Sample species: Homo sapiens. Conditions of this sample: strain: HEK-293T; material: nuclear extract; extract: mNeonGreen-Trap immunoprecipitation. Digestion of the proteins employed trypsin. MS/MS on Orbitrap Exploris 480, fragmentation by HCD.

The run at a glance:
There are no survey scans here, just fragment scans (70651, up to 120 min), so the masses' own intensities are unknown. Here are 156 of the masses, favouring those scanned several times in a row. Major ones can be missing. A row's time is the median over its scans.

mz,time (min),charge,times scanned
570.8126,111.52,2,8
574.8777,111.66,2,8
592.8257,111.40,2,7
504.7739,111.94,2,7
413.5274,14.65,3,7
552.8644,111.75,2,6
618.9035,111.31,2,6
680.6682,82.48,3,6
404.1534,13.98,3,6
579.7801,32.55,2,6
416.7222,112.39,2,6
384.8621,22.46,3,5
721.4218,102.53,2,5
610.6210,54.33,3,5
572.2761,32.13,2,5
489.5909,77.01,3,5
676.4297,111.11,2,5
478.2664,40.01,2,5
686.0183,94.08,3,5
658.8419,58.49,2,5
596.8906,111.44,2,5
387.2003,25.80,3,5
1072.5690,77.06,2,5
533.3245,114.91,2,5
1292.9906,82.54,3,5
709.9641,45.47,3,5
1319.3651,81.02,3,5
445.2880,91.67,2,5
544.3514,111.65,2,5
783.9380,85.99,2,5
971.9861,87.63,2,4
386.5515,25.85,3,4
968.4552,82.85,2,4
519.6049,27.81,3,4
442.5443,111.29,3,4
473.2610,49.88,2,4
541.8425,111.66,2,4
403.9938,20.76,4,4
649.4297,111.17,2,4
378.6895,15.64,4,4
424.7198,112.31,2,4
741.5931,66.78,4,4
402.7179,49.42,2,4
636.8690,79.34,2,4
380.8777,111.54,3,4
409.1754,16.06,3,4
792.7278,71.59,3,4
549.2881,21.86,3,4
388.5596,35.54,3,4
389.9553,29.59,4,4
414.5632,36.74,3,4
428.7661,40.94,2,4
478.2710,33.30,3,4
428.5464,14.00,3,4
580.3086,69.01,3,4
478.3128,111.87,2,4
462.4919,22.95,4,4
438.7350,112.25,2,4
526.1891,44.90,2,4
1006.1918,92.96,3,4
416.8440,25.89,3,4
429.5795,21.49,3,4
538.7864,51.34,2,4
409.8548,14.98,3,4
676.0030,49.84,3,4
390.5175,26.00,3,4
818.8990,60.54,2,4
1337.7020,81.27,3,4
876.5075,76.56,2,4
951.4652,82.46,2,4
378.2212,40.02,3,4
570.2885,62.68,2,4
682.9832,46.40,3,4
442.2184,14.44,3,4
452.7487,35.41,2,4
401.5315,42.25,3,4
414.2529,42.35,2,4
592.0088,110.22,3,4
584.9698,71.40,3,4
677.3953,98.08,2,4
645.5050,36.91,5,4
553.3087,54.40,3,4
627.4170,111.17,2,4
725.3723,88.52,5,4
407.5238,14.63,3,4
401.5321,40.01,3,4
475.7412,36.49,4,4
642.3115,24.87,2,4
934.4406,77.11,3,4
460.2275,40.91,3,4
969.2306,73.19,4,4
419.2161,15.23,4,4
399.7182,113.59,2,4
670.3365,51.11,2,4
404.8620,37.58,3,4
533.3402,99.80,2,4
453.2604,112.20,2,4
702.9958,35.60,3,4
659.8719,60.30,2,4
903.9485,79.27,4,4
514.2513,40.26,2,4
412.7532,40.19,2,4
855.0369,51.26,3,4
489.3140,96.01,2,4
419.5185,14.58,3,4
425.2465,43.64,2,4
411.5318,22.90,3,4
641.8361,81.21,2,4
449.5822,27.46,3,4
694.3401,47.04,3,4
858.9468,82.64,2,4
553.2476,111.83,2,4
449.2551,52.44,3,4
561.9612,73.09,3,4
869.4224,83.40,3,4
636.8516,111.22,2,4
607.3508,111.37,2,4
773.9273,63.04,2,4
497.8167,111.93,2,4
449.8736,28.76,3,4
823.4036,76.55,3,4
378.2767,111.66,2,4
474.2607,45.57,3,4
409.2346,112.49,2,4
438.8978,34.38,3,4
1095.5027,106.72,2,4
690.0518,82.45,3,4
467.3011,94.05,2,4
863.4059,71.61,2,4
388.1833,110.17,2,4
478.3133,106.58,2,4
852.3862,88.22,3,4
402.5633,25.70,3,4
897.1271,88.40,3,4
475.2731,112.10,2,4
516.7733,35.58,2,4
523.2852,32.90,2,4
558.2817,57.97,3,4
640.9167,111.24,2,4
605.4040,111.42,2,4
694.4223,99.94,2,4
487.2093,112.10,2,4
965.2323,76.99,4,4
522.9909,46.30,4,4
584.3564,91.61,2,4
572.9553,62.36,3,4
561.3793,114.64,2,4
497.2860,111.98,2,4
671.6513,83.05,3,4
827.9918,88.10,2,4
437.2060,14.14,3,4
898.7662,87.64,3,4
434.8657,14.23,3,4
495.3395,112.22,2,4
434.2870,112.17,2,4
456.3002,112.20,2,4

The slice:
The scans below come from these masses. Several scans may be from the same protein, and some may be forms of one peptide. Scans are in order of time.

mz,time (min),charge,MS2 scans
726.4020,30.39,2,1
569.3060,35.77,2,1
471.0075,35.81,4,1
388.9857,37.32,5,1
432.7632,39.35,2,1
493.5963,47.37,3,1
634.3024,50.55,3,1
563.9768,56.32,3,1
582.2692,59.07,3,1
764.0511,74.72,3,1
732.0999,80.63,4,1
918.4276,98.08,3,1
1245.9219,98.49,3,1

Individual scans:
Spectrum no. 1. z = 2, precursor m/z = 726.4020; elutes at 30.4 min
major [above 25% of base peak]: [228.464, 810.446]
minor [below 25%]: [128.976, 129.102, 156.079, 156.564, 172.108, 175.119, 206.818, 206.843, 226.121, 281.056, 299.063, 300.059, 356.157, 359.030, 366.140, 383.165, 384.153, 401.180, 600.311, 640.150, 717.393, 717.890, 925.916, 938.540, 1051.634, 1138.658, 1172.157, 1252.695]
Peak identities: 172.108 is a2; 175.119 is y1; 383.165 is b4-H2O; 384.153 is b4-NH3; 401.180 is b4; 600.311 is y6; 717.393 is prec-H2O²⁺; 717.890 is prec-NH3²⁺; 810.446 is y8; 938.540 is y9; 1051.634 is y10; 1138.658 is y11; 1252.695 is y12
Potential peptides:
  QANSLKPLPGEAAR | confident, 99%

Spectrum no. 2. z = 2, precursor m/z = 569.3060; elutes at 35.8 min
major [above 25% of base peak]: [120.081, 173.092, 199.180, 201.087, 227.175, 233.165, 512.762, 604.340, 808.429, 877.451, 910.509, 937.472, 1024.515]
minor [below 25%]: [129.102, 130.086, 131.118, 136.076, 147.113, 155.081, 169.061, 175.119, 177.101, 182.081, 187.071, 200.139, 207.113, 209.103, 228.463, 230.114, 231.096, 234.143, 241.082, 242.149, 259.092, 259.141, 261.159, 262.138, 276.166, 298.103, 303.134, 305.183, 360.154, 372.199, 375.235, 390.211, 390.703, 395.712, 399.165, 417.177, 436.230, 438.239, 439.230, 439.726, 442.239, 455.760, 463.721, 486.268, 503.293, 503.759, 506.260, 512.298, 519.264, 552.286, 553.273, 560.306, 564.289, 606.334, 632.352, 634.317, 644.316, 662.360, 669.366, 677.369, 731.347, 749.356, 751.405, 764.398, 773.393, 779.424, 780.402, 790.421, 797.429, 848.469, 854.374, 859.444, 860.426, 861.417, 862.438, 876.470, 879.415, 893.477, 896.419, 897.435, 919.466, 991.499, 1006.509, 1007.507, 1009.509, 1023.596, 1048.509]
Peak identities: 120.081 is F immonium; 129.102 is y1-H2O; 130.086 is y1-NH3; 147.113 is y1; 233.165 is a2; 261.159 is b2; 262.138 is y2; 360.154 is int PFD; 372.199 is int SQR; 395.712 is y6²⁺; 439.230 is y7²⁺; 503.759 is y8-H2O²⁺; 506.260 is y4; 512.762 is y8²⁺; 519.264 is int FSQR; 560.306 is prec-H2O²⁺; 632.352 is b5; 662.360 is y5; 773.393 is y6-NH3; 790.421 is y6; 859.444 is b7-NH3; 860.426 is y7-NH3; 876.470 is b7; 877.451 is y7; 991.499 is b8; 1006.509 is y8-H2O; 1007.507 is y8-H2O M+1; 1024.515 is y8
Potential peptides:
  IFSQRPFDK | confident, 99%
Probably mixed in: AEEGFTQVTR/2 at m/z 569.28, with 175.119 is y1; 201.087 is b2; 276.166 is y2; 375.235 is y3; 503.293 is y4; 604.340 is y5; 751.405 is y6; 808.429 is y7; 937.472 is y8

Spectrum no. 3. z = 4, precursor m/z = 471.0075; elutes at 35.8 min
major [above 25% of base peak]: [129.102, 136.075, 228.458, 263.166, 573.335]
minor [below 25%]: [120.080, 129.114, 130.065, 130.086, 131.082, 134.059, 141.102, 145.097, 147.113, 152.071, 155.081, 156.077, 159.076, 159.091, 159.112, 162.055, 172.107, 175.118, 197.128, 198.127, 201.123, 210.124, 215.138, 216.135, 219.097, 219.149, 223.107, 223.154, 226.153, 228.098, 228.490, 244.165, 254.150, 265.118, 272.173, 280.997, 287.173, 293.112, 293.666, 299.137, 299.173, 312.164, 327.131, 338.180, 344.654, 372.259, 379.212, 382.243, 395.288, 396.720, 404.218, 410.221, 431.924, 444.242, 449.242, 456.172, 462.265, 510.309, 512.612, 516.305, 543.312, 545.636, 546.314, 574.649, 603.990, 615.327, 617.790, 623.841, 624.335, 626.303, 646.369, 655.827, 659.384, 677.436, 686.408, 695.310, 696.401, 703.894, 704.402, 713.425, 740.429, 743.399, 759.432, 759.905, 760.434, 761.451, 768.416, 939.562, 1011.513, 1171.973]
Peak identities: 129.102 is y1-H2O; 130.086 is y1-NH3; 136.075 is Y immonium; 147.113 is y1; 226.153 is y2-H2O; 244.165 is y2; 254.150 is int PGV; 287.173 is y6²⁺; 299.137 is a2; 327.131 is b2; 372.259 is y3; 382.243 is int KPGV; 456.172 is b3; 516.305 is y5; 573.335 is y6; 686.408 is y7; 713.425 is y15²⁺; 939.562 is y10
Potential peptides:
  YYETGSIKPGVIGGSKPK | confident, 99%

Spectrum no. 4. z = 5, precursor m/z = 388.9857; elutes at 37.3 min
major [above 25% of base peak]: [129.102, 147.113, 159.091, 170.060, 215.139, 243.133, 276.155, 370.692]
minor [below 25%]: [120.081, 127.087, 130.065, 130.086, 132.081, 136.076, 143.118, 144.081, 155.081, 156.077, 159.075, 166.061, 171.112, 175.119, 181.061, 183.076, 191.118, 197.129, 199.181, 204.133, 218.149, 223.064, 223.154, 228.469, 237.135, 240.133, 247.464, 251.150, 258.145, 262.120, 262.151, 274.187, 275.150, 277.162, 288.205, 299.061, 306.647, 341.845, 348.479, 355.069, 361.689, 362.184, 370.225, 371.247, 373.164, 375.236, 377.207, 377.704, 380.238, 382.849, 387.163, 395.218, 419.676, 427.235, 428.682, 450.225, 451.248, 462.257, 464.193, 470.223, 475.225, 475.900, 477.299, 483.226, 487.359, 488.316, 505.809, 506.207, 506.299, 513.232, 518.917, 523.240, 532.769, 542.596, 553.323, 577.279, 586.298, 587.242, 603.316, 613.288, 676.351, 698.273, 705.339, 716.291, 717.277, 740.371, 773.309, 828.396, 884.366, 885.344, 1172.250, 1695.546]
Peak identities: 129.102 is y1-H2O; 130.086 is y1-NH3; 147.113 is y1; 159.091 is W immonium; 218.149 is y2; 247.464 is y6³⁺; 361.689 is y6-H2O²⁺; 362.184 is y6-NH3²⁺; 370.692 is y6²⁺; 387.163 is b3; 427.235 is y7²⁺; 475.900 is y11³⁺; 518.917 is y12³⁺; 523.240 is int HNRD; 542.596 is y13³⁺; 586.298 is y5-NH3; 603.316 is y5; 740.371 is y6; 885.344 is b7-NH3
Potential peptides:
  WEAERDDWLHNRDAK | confident, 99%

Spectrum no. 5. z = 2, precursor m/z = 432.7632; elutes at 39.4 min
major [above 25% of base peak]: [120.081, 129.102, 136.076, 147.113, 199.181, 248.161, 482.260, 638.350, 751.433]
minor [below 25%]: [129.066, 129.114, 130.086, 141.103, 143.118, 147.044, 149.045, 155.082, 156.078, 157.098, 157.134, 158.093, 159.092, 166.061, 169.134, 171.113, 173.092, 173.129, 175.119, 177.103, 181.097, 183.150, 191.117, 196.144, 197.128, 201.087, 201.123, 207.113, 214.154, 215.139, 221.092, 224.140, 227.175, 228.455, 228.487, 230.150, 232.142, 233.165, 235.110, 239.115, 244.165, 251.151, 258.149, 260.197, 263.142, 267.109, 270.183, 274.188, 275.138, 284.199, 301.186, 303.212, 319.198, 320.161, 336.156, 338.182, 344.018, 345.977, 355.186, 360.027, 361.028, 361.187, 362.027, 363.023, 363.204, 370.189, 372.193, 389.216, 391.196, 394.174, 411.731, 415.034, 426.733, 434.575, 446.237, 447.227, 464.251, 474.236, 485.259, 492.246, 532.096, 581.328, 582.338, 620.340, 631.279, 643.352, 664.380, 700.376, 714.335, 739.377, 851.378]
Peak identities: 129.102 is y1-H2O; 130.086 is y1-NH3; 136.076 is Y immonium; 143.118 is int IG-CO; 147.113 is y1; 155.082 is int AT-H2O; 157.098 is int GV; 171.113 is int IG; 173.092 is int AT; 199.181 is a2; 207.113 is int YA-CO; 227.175 is b2; 230.150 is y2-H2O; 235.110 is int YA; 248.161 is y2; 270.183 is int IGV; 284.199 is b3; 301.186 is y3-H2O; 319.198 is y3; 320.161 is int GVY; 336.156 is int YAT; 391.196 is int GVYA; 464.251 is y4-H2O; 482.260 is y4; 581.328 is y5; 620.340 is y6-H2O; 638.350 is y6; 751.433 is y7
Potential peptides:
  IIGVYATK | confident, 99%

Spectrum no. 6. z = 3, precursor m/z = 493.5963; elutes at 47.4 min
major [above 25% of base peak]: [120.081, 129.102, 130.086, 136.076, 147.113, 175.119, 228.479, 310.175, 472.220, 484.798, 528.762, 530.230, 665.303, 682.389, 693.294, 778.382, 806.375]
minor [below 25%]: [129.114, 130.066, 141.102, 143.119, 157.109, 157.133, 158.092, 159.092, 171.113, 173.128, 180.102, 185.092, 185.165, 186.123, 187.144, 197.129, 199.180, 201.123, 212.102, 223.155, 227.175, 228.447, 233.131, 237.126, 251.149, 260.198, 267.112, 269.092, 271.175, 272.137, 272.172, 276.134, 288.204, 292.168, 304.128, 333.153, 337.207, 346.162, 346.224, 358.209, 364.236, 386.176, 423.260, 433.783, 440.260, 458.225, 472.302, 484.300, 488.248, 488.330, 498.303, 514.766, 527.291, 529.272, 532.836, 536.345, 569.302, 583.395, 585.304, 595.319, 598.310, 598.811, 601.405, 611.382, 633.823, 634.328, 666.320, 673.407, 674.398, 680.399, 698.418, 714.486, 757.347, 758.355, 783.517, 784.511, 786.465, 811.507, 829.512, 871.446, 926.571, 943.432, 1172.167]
Peak identities: 129.102 is y1-H2O; 129.114 is R immonium; 130.086 is y1-NH3; 136.076 is Y immonium; 147.113 is y1; 310.175 is y2; 337.207 is y5²⁺; 364.236 is int LHL; 386.176 is b3; 423.260 is y3; 472.220 is b8²⁺; 528.762 is b9²⁺; 530.230 is b5; 536.345 is y4; 585.304 is b10²⁺; 665.303 is a6; 673.407 is y5; 693.294 is b6; 778.382 is a7; 806.375 is b7; 943.432 is b8
Potential peptides:
  NRDSGYLHLLYK | confident, 99%

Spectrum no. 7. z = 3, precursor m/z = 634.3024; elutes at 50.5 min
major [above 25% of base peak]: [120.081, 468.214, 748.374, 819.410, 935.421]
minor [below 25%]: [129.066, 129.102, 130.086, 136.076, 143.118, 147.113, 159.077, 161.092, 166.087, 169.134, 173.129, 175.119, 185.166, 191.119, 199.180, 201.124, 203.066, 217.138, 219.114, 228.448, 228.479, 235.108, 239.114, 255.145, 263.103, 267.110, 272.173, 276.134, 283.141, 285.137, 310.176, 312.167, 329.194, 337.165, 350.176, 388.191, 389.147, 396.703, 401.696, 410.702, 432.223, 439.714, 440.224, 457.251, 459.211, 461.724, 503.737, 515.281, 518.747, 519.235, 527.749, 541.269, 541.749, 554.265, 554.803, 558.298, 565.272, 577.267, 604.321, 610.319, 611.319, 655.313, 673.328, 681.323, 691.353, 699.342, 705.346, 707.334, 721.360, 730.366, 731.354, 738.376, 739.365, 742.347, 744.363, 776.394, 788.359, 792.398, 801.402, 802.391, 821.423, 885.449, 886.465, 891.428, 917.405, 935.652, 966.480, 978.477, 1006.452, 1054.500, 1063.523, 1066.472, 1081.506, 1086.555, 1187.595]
Peak identities: 120.081 is F immonium; 129.066 is int AG; 159.077 is int GT; 175.119 is y1; 191.119 is int FA-CO; 219.114 is int FA; 235.108 is int SF; 255.145 is y2-NH3; 263.103 is int DF; 272.173 is y2; 276.134 is int FQ; 283.141 is int QGP; 312.167 is y3-NH3; 329.194 is y3; 337.165 is b6²⁺; 401.696 is b7-H2O²⁺; 410.702 is b7²⁺; 440.224 is y4-NH3; 457.251 is y4; 459.211 is b8-H2O²⁺; 468.214 is b8²⁺; 541.269 is b5-NH3; 541.749 is b9²⁺; 558.298 is b5; 577.267 is b10²⁺; 604.321 is y5; 655.313 is b6-H2O; 673.328 is b6; 691.353 is y6; 730.366 is y7-H2O; 731.354 is y7-NH3; 748.374 is y7; 801.402 is y8-H2O; 802.391 is b7-H2O; 819.410 is y8; 917.405 is b8-H2O; 935.421 is b8; 966.480 is y9; 1081.506 is y10
Potential peptides:
  RKGTDDFDFAGSFQGPR | confident, 99%
Probably mixed in: DSKPHFTTVFQNSVYK/3 at m/z 633.32, with 147.113 is y1; 203.066 is b2; 310.176 is y2; 565.272 is b5; 610.319 is y5; 738.376 is y6; 885.449 is y7

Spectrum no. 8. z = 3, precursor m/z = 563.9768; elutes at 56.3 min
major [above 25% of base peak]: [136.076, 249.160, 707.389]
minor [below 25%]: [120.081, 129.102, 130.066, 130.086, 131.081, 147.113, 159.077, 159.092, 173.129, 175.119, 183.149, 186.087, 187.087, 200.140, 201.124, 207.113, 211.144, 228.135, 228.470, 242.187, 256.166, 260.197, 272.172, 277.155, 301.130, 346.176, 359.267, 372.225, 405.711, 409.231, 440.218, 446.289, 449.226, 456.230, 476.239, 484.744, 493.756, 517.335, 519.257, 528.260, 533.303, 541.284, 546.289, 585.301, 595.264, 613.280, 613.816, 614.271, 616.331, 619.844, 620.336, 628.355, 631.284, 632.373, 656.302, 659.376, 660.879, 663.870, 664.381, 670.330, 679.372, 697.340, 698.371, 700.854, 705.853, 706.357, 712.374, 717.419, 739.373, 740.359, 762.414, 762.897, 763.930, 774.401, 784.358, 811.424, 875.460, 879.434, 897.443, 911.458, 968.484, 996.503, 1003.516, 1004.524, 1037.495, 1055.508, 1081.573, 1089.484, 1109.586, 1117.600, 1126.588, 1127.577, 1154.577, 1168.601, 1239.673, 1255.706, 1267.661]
Peak identities: 129.102 is y1-H2O; 130.086 is y1-NH3; 131.081 is int SA-CO; 136.076 is Y immonium; 147.113 is y1; 159.077 is int SA; 173.129 is int LS-CO; 201.124 is int LS; 242.187 is y2-H2O; 249.160 is a2; 260.197 is y2; 277.155 is b2; 346.176 is b3-H2O; 359.267 is y3; 517.335 is y5; 613.816 is b11-H2O²⁺; 619.844 is y11-NH3²⁺; 628.355 is y11²⁺; 663.870 is y12²⁺; 707.389 is y13²⁺; 739.373 is int PERDQL; 763.930 is y14²⁺; 1255.706 is y11
Potential peptides:
  YLSAPERDQLASVLK | confident, 99%
Probably mixed in: DGVWNLQNEVTKER/3 at m/z 563.28, with 175.119 is y1; 533.303 is y4; 632.373 is y5; 875.460 is y7; 1003.516 is y8

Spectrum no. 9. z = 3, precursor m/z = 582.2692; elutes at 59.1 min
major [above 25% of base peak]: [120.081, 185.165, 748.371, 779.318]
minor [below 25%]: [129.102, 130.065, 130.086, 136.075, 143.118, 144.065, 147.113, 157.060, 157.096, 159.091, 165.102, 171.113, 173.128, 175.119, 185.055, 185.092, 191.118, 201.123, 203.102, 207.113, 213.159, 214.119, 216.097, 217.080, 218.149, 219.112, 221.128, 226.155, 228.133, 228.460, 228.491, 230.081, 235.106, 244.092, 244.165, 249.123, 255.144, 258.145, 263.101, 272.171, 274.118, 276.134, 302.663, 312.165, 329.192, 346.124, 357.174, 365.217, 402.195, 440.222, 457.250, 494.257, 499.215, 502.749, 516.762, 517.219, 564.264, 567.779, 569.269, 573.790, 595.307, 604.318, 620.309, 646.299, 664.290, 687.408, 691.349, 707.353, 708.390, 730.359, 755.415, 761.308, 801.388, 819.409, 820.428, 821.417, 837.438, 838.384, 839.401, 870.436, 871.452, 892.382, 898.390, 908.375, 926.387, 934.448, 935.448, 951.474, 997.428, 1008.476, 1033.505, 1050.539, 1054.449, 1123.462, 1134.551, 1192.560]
Relative to scan 7, this peptide measures about 156.10 Da lighter. Recurring here: scan 7's y1, y2, y3, y4, y5, y6, y7 and y8. Shifted by that mass, divided by the ion's charge: scan 7's b5 to 402.195 (b4 here), b6 to 517.219 (b5 here), b8 to 779.318 (b7 here), b10²⁺ to 499.215 (b9²⁺ here).
Peak identities: 120.081 is F immonium; 165.102 is y3²⁺; 175.119 is y1; 191.118 is int FA-CO; 207.113 is int SF-CO; 216.097 is int AGS; 217.080 is int TD; 219.112 is int FA; 235.106 is int SF; 255.144 is y2-NH3; 263.101 is int DF; 272.171 is y2; 276.134 is int FQ; 302.663 is y5²⁺; 312.165 is y3-NH3; 329.192 is y3; 402.195 is b4; 440.222 is y4-NH3; 457.250 is y4; 499.215 is b9²⁺; 517.219 is b5; 604.318 is y5; 664.290 is b6; 691.349 is y6; 730.359 is y7-H2O; 748.371 is y7; 761.308 is b7-H2O; 779.318 is b7; 819.409 is y8; 898.390 is a8; 908.375 is b8-H2O; 926.387 is b8; 997.428 is b9; 1054.449 is b10; 1123.462 is b11-H2O
Potential peptides:
  KGTDDFDFAGSFQGPR | confident, 99%

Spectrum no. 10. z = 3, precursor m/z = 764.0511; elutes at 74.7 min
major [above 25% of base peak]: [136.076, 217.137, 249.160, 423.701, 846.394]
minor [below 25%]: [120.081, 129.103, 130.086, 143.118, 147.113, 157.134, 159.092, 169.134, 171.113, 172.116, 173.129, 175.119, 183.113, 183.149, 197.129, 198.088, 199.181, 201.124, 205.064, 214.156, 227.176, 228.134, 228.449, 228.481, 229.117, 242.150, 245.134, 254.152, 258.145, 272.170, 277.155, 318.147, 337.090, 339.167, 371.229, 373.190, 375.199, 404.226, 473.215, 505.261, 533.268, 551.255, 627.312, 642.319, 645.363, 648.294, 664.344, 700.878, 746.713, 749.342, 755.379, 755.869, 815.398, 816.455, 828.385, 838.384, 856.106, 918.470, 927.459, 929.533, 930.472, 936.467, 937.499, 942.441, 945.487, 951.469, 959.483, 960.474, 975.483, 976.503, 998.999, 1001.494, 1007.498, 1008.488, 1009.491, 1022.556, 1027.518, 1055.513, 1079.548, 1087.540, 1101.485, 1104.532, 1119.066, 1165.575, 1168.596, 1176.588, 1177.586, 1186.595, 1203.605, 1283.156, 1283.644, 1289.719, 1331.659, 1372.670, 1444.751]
Peak identities: 136.076 is Y immonium; 175.119 is y1; 199.181 is int LL-CO; 201.124 is int LD-CO; 214.156 is int QI-CO; 227.176 is int LL; 228.134 is int VQ; 229.117 is int LD; 242.150 is int QI; 249.160 is a2; 277.155 is b2; 404.226 is y3; 423.701 is y7²⁺; 505.261 is b4; 533.268 is y4; 648.294 is y5; 749.342 is y6; 755.379 is y13²⁺; 828.385 is y7-H2O; 846.394 is y7; 918.470 is b7; 942.441 is y8-NH3; 959.483 is y8; 975.483 is b8; 998.999 is b17-H2O²⁺; 1007.498 is y17²⁺; 1055.513 is y18-NH3²⁺; 1087.540 is y9; 1104.532 is b9; 1168.596 is y10-H2O; 1186.595 is y10; 1203.605 is b10; 1331.659 is b11; 1372.670 is y12; 1444.751 is b12
Potential peptides:
  YLLDYLHGEVQIPTDEQTR | confident, 99%
Probably mixed in: M[+15.9949]GLVDQLVEPLGPGLKPPEER/3 at m/z 764.08, with 205.064 is b2; 318.147 is b3; 627.312 is y5; 1001.494 is b9; 1022.556 is y9; 1289.719 is y12

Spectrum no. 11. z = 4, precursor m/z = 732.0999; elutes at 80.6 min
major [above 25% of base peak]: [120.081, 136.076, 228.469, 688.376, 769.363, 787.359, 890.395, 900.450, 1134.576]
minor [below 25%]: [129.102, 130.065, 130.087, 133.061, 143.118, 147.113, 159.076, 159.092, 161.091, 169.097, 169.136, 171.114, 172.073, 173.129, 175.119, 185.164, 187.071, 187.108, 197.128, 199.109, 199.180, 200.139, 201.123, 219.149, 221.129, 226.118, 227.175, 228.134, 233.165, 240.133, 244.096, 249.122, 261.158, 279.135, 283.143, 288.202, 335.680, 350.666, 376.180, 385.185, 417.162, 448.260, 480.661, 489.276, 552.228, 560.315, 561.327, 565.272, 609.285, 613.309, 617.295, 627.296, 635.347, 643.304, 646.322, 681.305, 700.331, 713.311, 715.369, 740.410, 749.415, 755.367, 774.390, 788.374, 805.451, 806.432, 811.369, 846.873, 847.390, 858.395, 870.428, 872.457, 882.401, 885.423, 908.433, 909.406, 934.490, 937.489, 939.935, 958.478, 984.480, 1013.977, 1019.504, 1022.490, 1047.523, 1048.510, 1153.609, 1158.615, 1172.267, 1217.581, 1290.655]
Peak identities: 120.081 is F immonium; 129.102 is y1-H2O; 130.087 is y1-NH3; 147.113 is y1; 350.666 is b6²⁺; 385.185 is b7-H2O²⁺; 417.162 is int SAEE; 613.309 is b5; 700.331 is b6; 769.363 is b7-H2O; 787.359 is b7; 811.369 is y14²⁺; 846.873 is y15²⁺; 858.395 is y16-CH4SO²⁺; 872.457 is a8; 890.395 is y16²⁺; 900.450 is b8; 909.406 is y8; 939.935 is y17²⁺; 958.478 is y9-CH4SO; 1022.490 is y9; 1047.523 is b9
Potential peptides:
  RNLNDSSLFVSAEEFGHLLDENM[+15.9949]GSK | probable, 90%

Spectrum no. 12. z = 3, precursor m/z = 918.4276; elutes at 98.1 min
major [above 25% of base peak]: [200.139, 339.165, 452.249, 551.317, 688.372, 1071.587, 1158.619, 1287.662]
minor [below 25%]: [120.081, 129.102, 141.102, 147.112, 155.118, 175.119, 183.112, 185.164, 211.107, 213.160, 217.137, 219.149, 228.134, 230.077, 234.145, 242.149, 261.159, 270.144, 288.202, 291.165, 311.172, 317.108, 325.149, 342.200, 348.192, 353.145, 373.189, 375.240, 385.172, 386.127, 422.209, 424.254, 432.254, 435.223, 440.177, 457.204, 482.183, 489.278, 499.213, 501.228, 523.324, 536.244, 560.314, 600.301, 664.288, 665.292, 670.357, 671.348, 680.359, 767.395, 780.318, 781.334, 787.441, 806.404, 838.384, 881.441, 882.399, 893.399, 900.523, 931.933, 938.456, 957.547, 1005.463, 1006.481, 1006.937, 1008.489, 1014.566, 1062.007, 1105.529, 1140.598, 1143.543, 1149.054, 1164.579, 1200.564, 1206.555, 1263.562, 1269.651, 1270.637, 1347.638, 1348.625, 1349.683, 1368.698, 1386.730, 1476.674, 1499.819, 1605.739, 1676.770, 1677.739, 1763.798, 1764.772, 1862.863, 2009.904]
Peak identities: 120.081 is F immonium; 129.102 is y1-H2O; 147.112 is y1; 200.139 is a2; 211.107 is b2-NH3; 228.134 is b2; 234.145 is y2; 291.165 is y3; 317.108 is int NDS; 325.149 is b3-NH3; 342.200 is int LLD; 348.192 is int SLF; 422.209 is y4; 435.223 is int SSLF; 440.177 is b4-NH3; 457.204 is b4; 536.244 is y5; 665.292 is y6; 780.318 is y7; 882.399 is y16²⁺; 893.399 is y8; 931.933 is y17²⁺; 1005.463 is y18²⁺; 1006.481 is y9; 1062.007 is y19²⁺; 1105.529 is y20²⁺; 1143.543 is y10; 1149.054 is y21²⁺; 1200.564 is y11; 1206.555 is y22²⁺; 1263.562 is y23²⁺; 1347.638 is y12; 1476.674 is y13; 1605.739 is y14; 1676.770 is y15; 1763.798 is y16; 1862.863 is y17; 2009.904 is y18
Potential peptides:
  NLNDSSLFVSAEEFGHLLDENMGSK | confident, 99%

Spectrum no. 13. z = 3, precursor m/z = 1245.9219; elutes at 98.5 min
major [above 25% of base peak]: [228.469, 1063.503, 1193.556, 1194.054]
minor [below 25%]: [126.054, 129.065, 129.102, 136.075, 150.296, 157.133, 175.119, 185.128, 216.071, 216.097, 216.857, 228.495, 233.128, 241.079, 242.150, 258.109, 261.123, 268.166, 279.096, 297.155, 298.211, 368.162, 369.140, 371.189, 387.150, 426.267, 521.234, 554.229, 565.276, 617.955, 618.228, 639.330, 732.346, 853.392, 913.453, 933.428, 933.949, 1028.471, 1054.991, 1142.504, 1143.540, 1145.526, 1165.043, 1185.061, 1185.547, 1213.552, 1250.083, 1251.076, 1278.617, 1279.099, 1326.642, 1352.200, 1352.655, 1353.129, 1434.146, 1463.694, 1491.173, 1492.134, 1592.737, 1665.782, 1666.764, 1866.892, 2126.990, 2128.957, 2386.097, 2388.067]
Peak identities: 136.075 is Y immonium; 157.133 is a2; 175.119 is y1; 185.128 is b2; 268.166 is int GIP; 298.211 is b3; 368.162 is int YFG; 369.140 is int QEE-H2O; 371.189 is int LQE; 387.150 is int QEE; 426.267 is b4; 732.346 is y12²⁺; 853.392 is b8-NH3; 933.428 is y16²⁺; 1028.471 is y8; 1054.991 is y18-NH3²⁺; 1063.503 is y18²⁺; 1142.504 is y9; 1185.061 is y20-NH3²⁺; 1193.556 is y20²⁺; 1194.054 is y20²⁺ M+1; 1213.552 is y10; 1250.083 is y21²⁺; 1278.617 is y22²⁺; 1326.642 is y11; 1463.694 is y12; 1491.173 is y25²⁺; 1592.737 is b14-H2O; 1665.782 is y14; 2386.097 is y20
Potential peptides:
  IALQEEADYFGIPYPYSLSDHLANEMETYSLR | confident, 99%

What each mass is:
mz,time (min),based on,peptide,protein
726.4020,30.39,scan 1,QANSLKPLPGEAAR,KCTD18
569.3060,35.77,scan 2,IFSQRPFDK,CEBPZ
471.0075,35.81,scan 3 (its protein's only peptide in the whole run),YYETGSIKPGVIGGSKPK,PAX2 (or a close relative) (rests on one peptide)
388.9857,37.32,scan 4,WEAERDDWLHNRDAK,CEBPZ
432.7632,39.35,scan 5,IIGVYATK,KCTD18
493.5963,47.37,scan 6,NRDSGYLHLLYK,NUP214
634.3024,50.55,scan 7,RKGTDDFDFAGSFQGPR,CEBPZ
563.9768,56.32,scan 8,YLSAPERDQLASVLK,NKX2-5
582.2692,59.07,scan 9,KGTDDFDFAGSFQGPR,CEBPZ
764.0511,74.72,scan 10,YLLDYLHGEVQIPTDEQTR,KCTD18
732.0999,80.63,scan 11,RNLNDSSLFVSAEEFGHLLDENM[+15.9949]GSK,CEBPZ
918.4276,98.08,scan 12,NLNDSSLFVSAEEFGHLLDENMGSK,CEBPZ
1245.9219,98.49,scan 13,IALQEEADYFGIPYPYSLSDHLANEMETYSLR,KCTD18

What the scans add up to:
- Scans 1, 5, 10 and 13: 4 peptides of BTB/POZ domain-containing protein KCTD18 (KCTD18, Q6PI47). These scans cover residues 67-117, 159-166 and 399-412 of its 426 residues.
- Scans 2, 4, 7, 9, 11 and 12: 6 peptides of CCAAT/enhancer-binding protein zeta (CEBPZ, Q03701). These scans cover residues 306-314, 948-964, 968-993 and 1015-1029 of its 1054 residues.